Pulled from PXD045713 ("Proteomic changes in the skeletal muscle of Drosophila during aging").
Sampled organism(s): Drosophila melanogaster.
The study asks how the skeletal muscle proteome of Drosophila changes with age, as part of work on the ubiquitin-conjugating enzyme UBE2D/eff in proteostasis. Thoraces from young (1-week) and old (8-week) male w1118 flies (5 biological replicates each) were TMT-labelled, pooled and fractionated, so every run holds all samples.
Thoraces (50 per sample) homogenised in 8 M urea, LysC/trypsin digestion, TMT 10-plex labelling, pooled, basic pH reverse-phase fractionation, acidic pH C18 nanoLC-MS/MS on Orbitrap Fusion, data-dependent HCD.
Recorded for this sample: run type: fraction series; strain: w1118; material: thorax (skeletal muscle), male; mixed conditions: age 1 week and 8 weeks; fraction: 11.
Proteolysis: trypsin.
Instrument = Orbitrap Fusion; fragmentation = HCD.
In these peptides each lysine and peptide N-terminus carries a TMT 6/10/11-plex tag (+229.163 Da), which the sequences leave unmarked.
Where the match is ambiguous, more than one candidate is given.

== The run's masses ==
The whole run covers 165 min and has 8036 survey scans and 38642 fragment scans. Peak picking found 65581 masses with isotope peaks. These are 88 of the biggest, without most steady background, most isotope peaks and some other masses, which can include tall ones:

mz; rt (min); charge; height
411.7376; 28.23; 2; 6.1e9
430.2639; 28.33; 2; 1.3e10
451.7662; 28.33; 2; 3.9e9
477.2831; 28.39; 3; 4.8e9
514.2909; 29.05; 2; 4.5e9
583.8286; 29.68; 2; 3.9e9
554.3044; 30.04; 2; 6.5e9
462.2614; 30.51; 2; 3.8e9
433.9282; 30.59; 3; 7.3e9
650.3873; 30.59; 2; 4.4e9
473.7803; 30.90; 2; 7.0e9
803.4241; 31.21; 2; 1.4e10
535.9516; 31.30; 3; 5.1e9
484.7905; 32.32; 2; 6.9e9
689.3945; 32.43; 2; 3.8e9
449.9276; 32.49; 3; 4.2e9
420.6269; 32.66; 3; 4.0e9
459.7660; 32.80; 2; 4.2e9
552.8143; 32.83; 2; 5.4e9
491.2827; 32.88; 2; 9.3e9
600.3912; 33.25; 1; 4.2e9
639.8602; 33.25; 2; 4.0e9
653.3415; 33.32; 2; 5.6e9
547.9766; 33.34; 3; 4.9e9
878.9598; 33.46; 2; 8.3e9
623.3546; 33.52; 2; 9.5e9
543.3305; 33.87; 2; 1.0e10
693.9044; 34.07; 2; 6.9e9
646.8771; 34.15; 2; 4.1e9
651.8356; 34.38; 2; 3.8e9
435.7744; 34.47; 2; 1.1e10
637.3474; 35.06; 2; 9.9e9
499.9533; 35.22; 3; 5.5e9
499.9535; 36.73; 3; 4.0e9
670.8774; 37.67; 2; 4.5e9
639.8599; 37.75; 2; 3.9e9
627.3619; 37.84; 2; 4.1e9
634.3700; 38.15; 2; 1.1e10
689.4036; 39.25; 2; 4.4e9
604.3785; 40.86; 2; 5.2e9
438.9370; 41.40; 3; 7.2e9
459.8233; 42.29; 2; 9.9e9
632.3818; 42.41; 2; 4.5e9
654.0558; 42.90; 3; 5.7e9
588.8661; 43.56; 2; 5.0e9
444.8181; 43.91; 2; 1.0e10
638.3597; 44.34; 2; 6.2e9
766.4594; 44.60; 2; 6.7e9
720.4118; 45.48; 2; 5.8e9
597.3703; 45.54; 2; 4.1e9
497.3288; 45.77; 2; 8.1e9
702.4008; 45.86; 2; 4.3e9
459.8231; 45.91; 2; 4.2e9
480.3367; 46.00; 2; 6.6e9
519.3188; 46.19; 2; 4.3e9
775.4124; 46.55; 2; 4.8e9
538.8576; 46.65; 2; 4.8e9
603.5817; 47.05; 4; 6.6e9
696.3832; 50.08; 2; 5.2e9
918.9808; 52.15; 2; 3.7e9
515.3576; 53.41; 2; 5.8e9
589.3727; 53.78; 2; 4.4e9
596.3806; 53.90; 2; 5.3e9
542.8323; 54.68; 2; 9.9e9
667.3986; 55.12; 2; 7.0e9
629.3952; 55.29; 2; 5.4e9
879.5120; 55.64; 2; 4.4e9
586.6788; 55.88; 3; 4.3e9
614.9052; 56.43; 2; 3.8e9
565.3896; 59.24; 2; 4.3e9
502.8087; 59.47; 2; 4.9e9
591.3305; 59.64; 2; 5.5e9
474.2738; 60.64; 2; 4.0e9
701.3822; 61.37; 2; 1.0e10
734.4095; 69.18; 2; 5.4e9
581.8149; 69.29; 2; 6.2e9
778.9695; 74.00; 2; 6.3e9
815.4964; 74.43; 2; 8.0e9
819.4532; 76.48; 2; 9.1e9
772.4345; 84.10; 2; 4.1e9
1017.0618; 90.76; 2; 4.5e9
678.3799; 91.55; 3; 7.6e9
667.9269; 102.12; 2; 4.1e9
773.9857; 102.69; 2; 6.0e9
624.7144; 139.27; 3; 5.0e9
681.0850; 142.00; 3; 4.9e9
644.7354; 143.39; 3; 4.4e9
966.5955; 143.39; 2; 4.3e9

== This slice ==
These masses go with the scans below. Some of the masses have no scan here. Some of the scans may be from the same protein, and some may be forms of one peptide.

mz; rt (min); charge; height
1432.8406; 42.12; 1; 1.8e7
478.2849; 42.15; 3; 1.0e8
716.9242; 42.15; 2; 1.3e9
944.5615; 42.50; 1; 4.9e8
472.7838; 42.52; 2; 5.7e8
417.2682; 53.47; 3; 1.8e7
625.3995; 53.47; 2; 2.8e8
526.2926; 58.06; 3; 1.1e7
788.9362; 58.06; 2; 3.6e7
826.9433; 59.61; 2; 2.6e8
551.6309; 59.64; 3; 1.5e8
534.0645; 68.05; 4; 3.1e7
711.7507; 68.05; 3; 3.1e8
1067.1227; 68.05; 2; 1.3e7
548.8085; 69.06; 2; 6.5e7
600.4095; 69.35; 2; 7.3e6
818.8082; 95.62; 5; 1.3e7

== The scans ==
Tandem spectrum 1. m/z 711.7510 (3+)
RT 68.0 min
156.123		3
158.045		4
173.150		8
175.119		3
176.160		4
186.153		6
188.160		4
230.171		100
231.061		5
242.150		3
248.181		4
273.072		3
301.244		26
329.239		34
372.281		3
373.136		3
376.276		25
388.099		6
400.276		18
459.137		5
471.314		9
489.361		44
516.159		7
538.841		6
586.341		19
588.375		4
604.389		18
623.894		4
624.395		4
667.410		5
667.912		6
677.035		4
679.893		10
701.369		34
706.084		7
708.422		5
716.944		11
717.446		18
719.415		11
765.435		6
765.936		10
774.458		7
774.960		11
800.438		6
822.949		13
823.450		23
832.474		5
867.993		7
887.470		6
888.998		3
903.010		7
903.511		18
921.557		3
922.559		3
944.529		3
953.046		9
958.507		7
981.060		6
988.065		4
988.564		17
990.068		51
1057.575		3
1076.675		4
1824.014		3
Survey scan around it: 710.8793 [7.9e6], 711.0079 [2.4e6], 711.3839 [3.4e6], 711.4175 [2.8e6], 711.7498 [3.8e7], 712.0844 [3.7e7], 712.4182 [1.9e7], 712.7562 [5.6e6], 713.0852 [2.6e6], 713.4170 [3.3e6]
Ranking:
1) VAADDVSAVKDDLK 99%
Source protein: Bacchus (Bacc, Q9VQF7)
Peak identities:
y(1)+ +K	376.276
y(2)+ +L	489.361
y(3)+ +D	604.389
y(4)+ +D	719.415
y(5)+ +K	1076.675
y(5)++	538.841
y(6)++ +V	588.375
y(7)++ +A	623.894
y(8)++ +S	667.410
y(9)++ +V	716.944
y(10)++ +D	774.458
y(13)++ +AAD	903.010
b(1)+ +V	329.239
b(2)+ +A	400.276
b(3)+ +A	471.314
b(4)+ +D	586.341
b(5)+ +D	701.369
b(6)+ +V	800.438
b(7)+ +S	887.470
b(8)+ +A	958.507
b(9)+ +V	1057.575
b(11)++ +KD	765.435
b(12)++ +D	822.949
a(1)+	301.244
a(2)+	372.281
p-NH3+++	706.084
internal-DD	231.061
internal-AADD	373.136
tag ion	230.171
y(7)++ iso1	624.395
y(8)++ iso1	667.912
y(9)++ iso1	717.446
b(11)++ iso1	765.936
y(10)++ iso1	774.960
b(12)++ iso1	823.450

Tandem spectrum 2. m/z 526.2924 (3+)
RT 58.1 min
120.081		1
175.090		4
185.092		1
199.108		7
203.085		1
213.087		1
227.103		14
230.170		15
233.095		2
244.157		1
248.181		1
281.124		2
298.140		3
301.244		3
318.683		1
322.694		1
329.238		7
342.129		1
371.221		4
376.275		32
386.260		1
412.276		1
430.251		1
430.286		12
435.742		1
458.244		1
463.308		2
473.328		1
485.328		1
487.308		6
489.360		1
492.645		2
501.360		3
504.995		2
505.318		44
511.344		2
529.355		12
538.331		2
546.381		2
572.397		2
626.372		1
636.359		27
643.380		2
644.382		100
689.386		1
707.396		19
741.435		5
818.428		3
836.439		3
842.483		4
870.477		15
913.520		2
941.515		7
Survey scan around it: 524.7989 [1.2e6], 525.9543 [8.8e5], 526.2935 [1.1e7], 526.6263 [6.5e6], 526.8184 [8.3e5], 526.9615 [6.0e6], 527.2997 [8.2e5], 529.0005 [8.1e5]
Ranking:
1) VTVDPEAMEK 99%
Source protein: Vesicle-fusing ATPase 1 (comt, P46461)
Peak identities:
y(1)+ +K	376.275
y(2)+ +E	505.318
y(3)+ +M	636.359
y(3)++	318.683
y(4)+ +A	707.396
y(5)+ +E	836.439
b(1)+ +V	329.238
b(2)+ +T	430.286
b(3)+ +V	529.355
b(4)+ +D	644.382
b(5)+ +P	741.435
b(6)+ +E	870.477
b(7)+ +A	941.515
y(2)-H2O+	487.308
y(2)-H2O++	244.157
y(4)-H2O+	689.386
y(5)-H2O+	818.428
y(6)-H2O++	458.244
b(2)-H2O+	412.276
b(3)-H2O+	511.344
b(4)-H2O+	626.372
a(1)+	301.244
a(3)+	501.360
a(6)+	842.483
a(7)+	913.520
internal-AM-CO	175.090
internal-DP-CO	185.092
internal-PE-CO	199.108
internal-AM	203.085
internal-DP	213.087
internal-PE	227.103
internal-PEA	298.140
internal-DPE	342.129
tag ion	230.170

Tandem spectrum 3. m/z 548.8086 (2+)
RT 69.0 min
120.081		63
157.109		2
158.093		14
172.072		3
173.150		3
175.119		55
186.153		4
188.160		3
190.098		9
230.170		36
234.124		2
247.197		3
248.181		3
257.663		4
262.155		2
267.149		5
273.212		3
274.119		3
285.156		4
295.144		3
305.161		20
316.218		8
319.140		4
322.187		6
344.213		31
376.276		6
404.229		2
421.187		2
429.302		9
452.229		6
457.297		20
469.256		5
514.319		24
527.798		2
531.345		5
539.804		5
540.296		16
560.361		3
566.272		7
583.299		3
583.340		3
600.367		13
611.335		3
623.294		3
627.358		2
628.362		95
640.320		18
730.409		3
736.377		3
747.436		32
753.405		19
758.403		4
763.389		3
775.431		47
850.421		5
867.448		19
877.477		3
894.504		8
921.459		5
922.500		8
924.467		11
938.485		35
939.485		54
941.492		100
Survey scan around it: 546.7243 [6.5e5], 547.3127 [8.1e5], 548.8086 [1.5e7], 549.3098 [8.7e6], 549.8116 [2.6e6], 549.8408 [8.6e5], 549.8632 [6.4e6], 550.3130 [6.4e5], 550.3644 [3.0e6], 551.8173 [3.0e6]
Ranking:
1) NLGNFFR 99%
Source protein: LP10922p (Dmel\CG5618, Q9VPH6)
Peak identities:
y(1)+ +R	175.119
y(2)+ +F	322.187
y(3)+ +F	469.256
y(4)+ +N	583.299
y(5)+ +G	640.320
y(6)+ +L	753.405
b(1)+ +N	344.213
b(2)+ +L	457.297
b(3)+ +G	514.319
b(4)+ +N	628.362
b(5)+ +F	775.431
b(6)+ +F	922.500
y(1)-H2O+	157.109
y(1)-NH3+	158.093
y(2)-NH3+	305.161
y(3)-NH3+	452.229
y(4)-NH3+	566.272
y(5)-NH3+	623.294
y(6)-NH3+	736.377
b(4)-NH3+	611.335
b(5)-NH3+	758.403
a(1)+	316.218
a(2)+	429.302
a(4)+	600.367
a(5)+	747.436
a(6)+	894.504
p-H2O++	539.804
p-NH3++	540.296
internal-GN	172.072
internal-FF-CO	267.149
internal-LGN	285.156
internal-FF	295.144
internal-GNF	319.140
imm. F	120.081
tag ion	230.170

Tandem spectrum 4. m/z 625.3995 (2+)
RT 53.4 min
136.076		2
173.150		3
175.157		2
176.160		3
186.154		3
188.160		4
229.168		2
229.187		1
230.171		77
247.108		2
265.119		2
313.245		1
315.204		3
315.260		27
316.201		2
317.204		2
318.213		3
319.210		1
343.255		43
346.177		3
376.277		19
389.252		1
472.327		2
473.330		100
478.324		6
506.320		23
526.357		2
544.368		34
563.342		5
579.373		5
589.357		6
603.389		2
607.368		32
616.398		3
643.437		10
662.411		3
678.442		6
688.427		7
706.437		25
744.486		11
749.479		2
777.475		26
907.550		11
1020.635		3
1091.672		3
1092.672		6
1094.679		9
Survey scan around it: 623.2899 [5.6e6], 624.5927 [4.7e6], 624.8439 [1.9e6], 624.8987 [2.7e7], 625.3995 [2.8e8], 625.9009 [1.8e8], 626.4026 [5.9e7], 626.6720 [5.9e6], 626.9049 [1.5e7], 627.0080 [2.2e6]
Ranking:
1) LYTVAPK 99%
Source protein: LP10922p (Dmel\CG5618, Q9VPH6)
Peak identities:
y(1)+ +K	376.277
y(2)+ +P	473.330
y(3)+ +A	544.368
y(4)+ +V	643.437
y(5)+ +T	744.486
y(6)+ +Y	907.550
b(1)+ +L	343.255
b(2)+ +Y	506.320
b(3)+ +T	607.368
b(4)+ +V	706.437
b(5)+ +A	777.475
y(3)-H2O+	526.357
b(3)-H2O+	589.357
b(4)-H2O+	688.427
a(1)+	315.260
a(2)+	478.324
a(3)+	579.373
a(4)+	678.442
a(5)+	749.479
p-H2O++	616.398
internal-YT-H2O	247.108
internal-YT	265.119
imm. Y	136.076
tag ion	230.171

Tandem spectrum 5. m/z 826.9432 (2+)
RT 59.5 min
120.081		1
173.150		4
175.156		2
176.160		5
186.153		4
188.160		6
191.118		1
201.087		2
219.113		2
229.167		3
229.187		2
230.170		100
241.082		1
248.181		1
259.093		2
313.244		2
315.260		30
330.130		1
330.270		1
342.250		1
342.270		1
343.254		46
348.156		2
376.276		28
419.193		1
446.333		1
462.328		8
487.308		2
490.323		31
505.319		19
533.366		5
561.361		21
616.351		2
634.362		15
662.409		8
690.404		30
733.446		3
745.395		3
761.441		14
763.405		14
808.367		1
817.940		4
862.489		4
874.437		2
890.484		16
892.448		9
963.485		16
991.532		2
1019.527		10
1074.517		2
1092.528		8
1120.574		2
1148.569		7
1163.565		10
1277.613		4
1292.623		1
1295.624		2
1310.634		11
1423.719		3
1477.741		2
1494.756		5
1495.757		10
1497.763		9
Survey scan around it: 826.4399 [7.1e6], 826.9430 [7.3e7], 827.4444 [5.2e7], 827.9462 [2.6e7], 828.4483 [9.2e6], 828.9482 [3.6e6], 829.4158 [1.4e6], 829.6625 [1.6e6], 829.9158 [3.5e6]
Ranking:
1) LFAEAEEEEK 99%
Source protein: Vesicle-fusing ATPase 1 (comt, P46461) (or a close relative)
Peak identities:
y(1)+ +K	376.276
y(2)+ +E	505.319
y(3)+ +E	634.362
y(4)+ +E	763.405
y(5)+ +E	892.448
y(6)+ +A	963.485
y(7)+ +E	1092.528
y(8)+ +A	1163.565
y(9)+ +F	1310.634
b(1)+ +L	343.254
b(2)+ +F	490.323
b(3)+ +A	561.361
b(4)+ +E	690.404
b(5)+ +A	761.441
b(6)+ +E	890.484
b(7)+ +E	1019.527
b(8)+ +E	1148.569
b(9)+ +E	1277.613
y(2)-H2O+	487.308
y(3)-H2O+	616.351
y(4)-H2O+	745.395
y(5)-H2O+	874.437
y(7)-H2O+	1074.517
y(9)-H2O+	1292.623
a(1)+	315.260
a(2)+	462.328
a(3)+	533.366
a(4)+	662.409
a(5)+	733.446
a(6)+	862.489
a(7)+	991.532
a(8)+	1120.574
p-H2O++	817.940
internal-FA-CO	191.118
internal-AE	201.087
internal-FA	219.113
internal-EE-H2O	241.082
internal-EE	259.093
internal-EAE	330.130
internal-FAE	348.156
internal-FAEA	419.193
imm. F	120.081
tag ion	230.170

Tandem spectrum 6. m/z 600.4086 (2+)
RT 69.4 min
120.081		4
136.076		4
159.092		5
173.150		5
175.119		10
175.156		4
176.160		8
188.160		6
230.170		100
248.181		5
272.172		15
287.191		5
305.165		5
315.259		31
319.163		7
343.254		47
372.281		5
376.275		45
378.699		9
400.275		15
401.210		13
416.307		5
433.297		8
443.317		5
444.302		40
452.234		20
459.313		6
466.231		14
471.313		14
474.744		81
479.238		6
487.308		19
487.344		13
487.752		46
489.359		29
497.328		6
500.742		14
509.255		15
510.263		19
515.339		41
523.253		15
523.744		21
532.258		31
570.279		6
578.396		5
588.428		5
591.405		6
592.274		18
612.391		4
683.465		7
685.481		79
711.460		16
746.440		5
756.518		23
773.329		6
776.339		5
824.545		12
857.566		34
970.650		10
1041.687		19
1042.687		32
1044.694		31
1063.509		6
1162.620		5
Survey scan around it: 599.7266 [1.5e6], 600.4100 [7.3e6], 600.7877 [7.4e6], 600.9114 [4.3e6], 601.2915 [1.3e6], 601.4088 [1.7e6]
Ranking:
1) LTAPVLK 99%
Source protein: Regulator of gene activity (Rga, Q94547)
Peak identities:
y(1)+ +K	376.275
y(2)+ +L	489.359
y(3)+ +V	588.428
y(4)+ +P	685.481
y(5)+ +A	756.518
y(6)+ +T	857.566
b(1)+ +L	343.254
b(2)+ +T	444.302
b(3)+ +A	515.339
b(4)+ +P	612.391
b(5)+ +V	711.460
b(6)+ +L	824.545
b(3)-H2O+	497.328
a(1)+	315.259
a(2)+	416.307
a(3)+	487.344
a(5)+	683.465
p-H2O++	591.405
tag ion	230.170

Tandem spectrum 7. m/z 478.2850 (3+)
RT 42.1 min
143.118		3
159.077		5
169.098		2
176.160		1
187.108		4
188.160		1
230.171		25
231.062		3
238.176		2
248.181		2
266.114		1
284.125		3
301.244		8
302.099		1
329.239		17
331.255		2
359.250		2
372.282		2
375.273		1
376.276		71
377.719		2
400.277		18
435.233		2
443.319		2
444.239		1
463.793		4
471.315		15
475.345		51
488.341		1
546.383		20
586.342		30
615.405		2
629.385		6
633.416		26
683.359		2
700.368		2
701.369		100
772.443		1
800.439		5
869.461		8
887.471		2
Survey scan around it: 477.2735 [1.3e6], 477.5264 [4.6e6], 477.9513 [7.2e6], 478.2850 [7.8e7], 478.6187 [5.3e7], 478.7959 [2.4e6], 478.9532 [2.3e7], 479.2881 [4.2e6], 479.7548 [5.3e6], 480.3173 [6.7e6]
Against scan 1, the neutral mass is about 700.40 Da lighter. Shared peaks include that scan's b(1)+, b(2)+, b(3)+, b(4)+, b(5)+, b(6)+, b(7)+ and y(1)+. Moved by the same mass, divided by the ion's charge: scan 1's y(6)++ to 238.176 (y(2)++ here).
Ranking:
1) VAADDVSAVK 99%
Source protein: Bacchus (Bacc, Q9VQF7)
Peak identities:
y(1)+ +K	376.276
y(2)+ +V	475.345
y(2)++	238.176
y(3)+ +A	546.383
y(4)+ +S	633.416
b(1)+ +V	329.239
b(2)+ +A	400.277
b(3)+ +A	471.315
b(4)+ +D	586.342
b(5)+ +D	701.369
b(6)+ +V	800.439
b(7)+ +S	887.471
y(1)-NH3+	359.250
y(4)-H2O+	615.405
b(5)-H2O+	683.359
b(7)-H2O+	869.461
a(1)+	301.244
a(2)+	372.282
a(3)+	443.319
a(6)+	772.443
internal-SA	159.077
internal-VS-H2O	169.098
internal-VS	187.108
internal-DD	231.062
internal-ADD	302.099
tag ion	230.171

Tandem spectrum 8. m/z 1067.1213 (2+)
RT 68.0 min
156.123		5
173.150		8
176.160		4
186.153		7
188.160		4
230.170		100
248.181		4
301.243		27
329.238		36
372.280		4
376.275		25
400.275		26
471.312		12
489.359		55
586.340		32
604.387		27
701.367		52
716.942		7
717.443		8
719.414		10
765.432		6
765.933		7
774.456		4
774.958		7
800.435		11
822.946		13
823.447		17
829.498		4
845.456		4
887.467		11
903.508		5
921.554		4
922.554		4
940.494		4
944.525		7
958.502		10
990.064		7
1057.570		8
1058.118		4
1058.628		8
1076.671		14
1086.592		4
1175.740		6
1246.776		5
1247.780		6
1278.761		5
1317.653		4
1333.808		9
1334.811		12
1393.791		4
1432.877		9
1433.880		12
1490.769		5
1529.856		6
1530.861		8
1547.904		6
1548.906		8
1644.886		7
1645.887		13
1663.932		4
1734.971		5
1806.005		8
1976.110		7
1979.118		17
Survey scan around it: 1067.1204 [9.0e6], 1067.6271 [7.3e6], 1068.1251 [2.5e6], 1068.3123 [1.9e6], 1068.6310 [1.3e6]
Same neutral mass as scan 1, in a different charge state and at about the same time. The peaks in common include scan 1's b(12)++, y(1)+, y(2)+, y(3)+, y(4)+, y(5)+, y(9)++ and y(10)++.
Ranking:
1) VAADDVSAVKDDLK 99%
Source protein: Bacchus (Bacc, Q9VQF7)
Peak identities:
y(1)+ +K	376.275
y(2)+ +L	489.359
y(3)+ +D	604.387
y(4)+ +D	719.414
y(5)+ +K	1076.671
y(6)+ +V	1175.740
y(7)+ +A	1246.776
y(8)+ +S	1333.808
y(9)+ +V	1432.877
y(9)++	716.942
y(10)+ +D	1547.904
y(10)++	774.456
b(1)+ +V	329.238
b(2)+ +A	400.275
b(3)+ +A	471.312
b(4)+ +D	586.340
b(5)+ +D	701.367
b(6)+ +V	800.435
b(7)+ +S	887.467
b(8)+ +A	958.502
b(9)+ +V	1057.570
b(11)+ +KD	1529.856
b(11)++	765.432
b(12)+ +D	1644.886
b(12)++	822.946
b(8)-H2O+	940.494
a(1)+	301.243
a(2)+	372.280
p-H2O++	1058.118
tag ion	230.170
y(9)++ iso1	717.443
b(11)++ iso1	765.933
y(10)++ iso1	774.958
b(12)++ iso1	823.447
p-H2O++ iso1	1058.628
y(7)+ iso1	1247.780
y(8)+ iso1	1334.811
y(9)+ iso1	1433.880
b(11)+ iso1	1530.861
y(10)+ iso1	1548.906
b(12)+ iso1	1645.887

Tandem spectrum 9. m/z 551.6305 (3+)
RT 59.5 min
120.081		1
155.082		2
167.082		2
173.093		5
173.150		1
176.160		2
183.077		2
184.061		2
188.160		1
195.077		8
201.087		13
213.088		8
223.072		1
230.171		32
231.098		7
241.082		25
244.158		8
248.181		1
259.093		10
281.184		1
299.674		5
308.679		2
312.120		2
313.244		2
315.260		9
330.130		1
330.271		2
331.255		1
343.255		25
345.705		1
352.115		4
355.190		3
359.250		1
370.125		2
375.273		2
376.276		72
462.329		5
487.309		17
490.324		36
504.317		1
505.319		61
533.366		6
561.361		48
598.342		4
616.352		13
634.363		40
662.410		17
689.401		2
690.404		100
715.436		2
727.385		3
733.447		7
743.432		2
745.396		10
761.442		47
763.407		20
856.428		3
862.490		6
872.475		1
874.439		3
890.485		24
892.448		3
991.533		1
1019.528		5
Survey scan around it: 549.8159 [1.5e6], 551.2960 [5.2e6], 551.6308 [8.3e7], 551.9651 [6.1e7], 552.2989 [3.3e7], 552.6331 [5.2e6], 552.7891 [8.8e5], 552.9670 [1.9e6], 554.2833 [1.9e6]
Same neutral mass as scan 5, in a different charge state and at about the same time. Shared peaks include that scan's b(5)+, b(6)+, b(7)+, y(1)+, y(2)+, y(3)+, y(4)+ and y(5)+.
Ranking:
1) LFAEAEEEEK 99%
Source protein: Vesicle-fusing ATPase 1 (comt, P46461) (or a close relative)
Peak identities:
y(1)+ +K	376.276
y(2)+ +E	505.319
y(3)+ +E	634.363
y(4)+ +E	763.407
y(5)+ +E	892.448
b(1)+ +L	343.255
b(2)+ +F	490.324
b(3)+ +A	561.361
b(4)+ +E	690.404
b(5)+ +A	761.442
b(6)+ +E	890.485
b(7)+ +E	1019.528
y(1)-NH3+	359.250
y(2)-H2O+	487.309
y(2)-H2O++	244.158
y(3)-H2O+	616.352
y(3)-H2O++	308.679
y(4)-H2O+	745.396
y(5)-H2O+	874.439
b(5)-H2O+	743.432
b(6)-H2O+	872.475
a(1)+	315.260
a(2)+	462.329
a(3)+	533.366
a(4)+	662.410
a(5)+	733.447
a(6)+	862.490
a(7)+	991.533
internal-AE-CO	173.093
internal-AE-H2O	183.077
internal-AE	201.087
internal-EE-CO	231.098
internal-EE-H2O	241.082
internal-EE	259.093
internal-EAE-H2O	312.120
internal-EAE	330.130
imm. F	120.081
tag ion	230.171

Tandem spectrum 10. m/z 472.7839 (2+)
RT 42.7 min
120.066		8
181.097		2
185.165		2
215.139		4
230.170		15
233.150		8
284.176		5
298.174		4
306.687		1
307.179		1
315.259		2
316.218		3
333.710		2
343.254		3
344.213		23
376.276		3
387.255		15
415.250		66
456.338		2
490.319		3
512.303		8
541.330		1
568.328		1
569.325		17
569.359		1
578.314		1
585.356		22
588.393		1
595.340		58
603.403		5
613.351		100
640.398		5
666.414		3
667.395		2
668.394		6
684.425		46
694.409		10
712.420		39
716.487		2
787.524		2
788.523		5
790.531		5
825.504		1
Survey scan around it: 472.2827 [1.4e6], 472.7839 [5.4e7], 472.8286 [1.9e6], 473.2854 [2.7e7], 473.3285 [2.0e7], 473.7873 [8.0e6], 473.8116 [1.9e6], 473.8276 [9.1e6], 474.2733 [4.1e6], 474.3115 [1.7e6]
Ranking:
1) NAPTVIT 99%
Source protein: Phosphoglucomutase 1 (Pgm1, Q9VUY9)
Peak identities:
y(1)+ +T	120.066
y(2)+ +I	233.150
b(1)+ +N	344.213
b(2)+ +A	415.250
b(3)+ +P	512.303
b(4)+ +T	613.351
b(5)+ +V	712.420
b(6)+ +I	825.504
y(2)-H2O+	215.139
b(4)-H2O+	595.340
b(5)-H2O+	694.409
a(1)+	316.218
a(2)+	387.255
a(4)+	585.356
a(5)+	684.425
internal-PTV	298.174
tag ion	230.170

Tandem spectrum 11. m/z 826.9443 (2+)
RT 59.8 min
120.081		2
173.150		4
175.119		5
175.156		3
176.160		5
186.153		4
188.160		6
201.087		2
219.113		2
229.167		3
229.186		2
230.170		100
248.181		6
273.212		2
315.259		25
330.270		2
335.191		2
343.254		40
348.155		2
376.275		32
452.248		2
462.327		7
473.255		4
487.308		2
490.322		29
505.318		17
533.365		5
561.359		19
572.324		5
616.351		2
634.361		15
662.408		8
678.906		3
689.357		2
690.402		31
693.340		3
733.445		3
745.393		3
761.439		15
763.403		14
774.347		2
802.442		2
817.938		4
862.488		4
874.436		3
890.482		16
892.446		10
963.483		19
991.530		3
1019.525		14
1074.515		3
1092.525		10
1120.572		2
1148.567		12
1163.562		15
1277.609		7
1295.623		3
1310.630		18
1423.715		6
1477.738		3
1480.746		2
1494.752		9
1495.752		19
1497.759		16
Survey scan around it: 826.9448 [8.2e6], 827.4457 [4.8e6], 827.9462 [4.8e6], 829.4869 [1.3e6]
Same precursor as scan 5 and at about the same time. Recurring here: scan 5's y(2)+, y(3)+, y(4)+, y(5)+, y(6)+, y(7)+, y(8)+ and y(9)+.
Ranking:
1) LFAEAEEEEK 99%
Source protein: Vesicle-fusing ATPase 1 (comt, P46461) (or a close relative)
Peak identities:
y(1)+ +K	376.275
y(2)+ +E	505.318
y(3)+ +E	634.361
y(4)+ +E	763.403
y(5)+ +E	892.446
y(6)+ +A	963.483
y(7)+ +E	1092.525
y(8)+ +A	1163.562
y(9)+ +F	1310.630
b(1)+ +L	343.254
b(2)+ +F	490.322
b(3)+ +A	561.359
b(4)+ +E	690.402
b(5)+ +A	761.439
b(6)+ +E	890.482
b(7)+ +E	1019.525
b(8)+ +E	1148.567
b(9)+ +E	1277.609
y(2)-H2O+	487.308
y(3)-H2O+	616.351
y(4)-H2O+	745.393
y(5)-H2O+	874.436
y(7)-H2O+	1074.515
a(1)+	315.259
a(2)+	462.327
a(3)+	533.365
a(4)+	662.408
a(5)+	733.445
a(6)+	862.488
a(7)+	991.530
a(8)+	1120.572
p-H2O++	817.938
internal-AE	201.087
internal-FA	219.113
internal-FAE	348.155
imm. F	120.081
tag ion	230.170

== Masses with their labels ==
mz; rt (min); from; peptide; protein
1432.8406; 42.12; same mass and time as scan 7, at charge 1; VAADDVSAVK; Bacc
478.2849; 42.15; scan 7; VAADDVSAVK; Bacc
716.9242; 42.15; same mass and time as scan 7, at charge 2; VAADDVSAVK; Bacc
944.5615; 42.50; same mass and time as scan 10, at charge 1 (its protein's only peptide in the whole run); NAPTVIT; Pgm1 (rests on one peptide)
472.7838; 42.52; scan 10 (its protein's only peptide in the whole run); NAPTVIT; Pgm1 (rests on one peptide)
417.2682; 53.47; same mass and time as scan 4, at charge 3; LYTVAPK; LP10922p (Q9VPH6)
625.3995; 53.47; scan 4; LYTVAPK; LP10922p (Q9VPH6)
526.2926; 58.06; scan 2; VTVDPEAMEK; comt
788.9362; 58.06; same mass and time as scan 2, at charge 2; VTVDPEAMEK; comt
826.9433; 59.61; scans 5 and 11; LFAEAEEEEK; comt (or a close relative)
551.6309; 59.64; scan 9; LFAEAEEEEK; comt (or a close relative)
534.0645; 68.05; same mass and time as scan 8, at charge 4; VAADDVSAVKDDLK; Bacc
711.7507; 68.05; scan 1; VAADDVSAVKDDLK; Bacc
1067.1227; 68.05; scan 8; VAADDVSAVKDDLK; Bacc
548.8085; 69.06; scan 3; NLGNFFR; LP10922p (Q9VPH6)
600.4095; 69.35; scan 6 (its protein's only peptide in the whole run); LTAPVLK; Rga (rests on one peptide)
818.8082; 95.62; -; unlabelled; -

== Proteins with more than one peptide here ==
- Scans 1, 7 and 8: 2 peptides of Bacchus (Bacc, Q9VQF7). These scans cover residues 18-31 of its 152 residues.
- Scans 2, 5, 9 and 11: 2 peptides of Vesicle-fusing ATPase 1 (comt, P46461). These scans cover residues 305-314 and 463-472 of its 745 residues. 1 of the peptides could also come from a close relative.
- Scans 3 and 4: 2 peptides of LP10922p (Dmel\CG5618, Q9VPH6). These scans cover residues 446-452 and 474-480 of its 510 residues.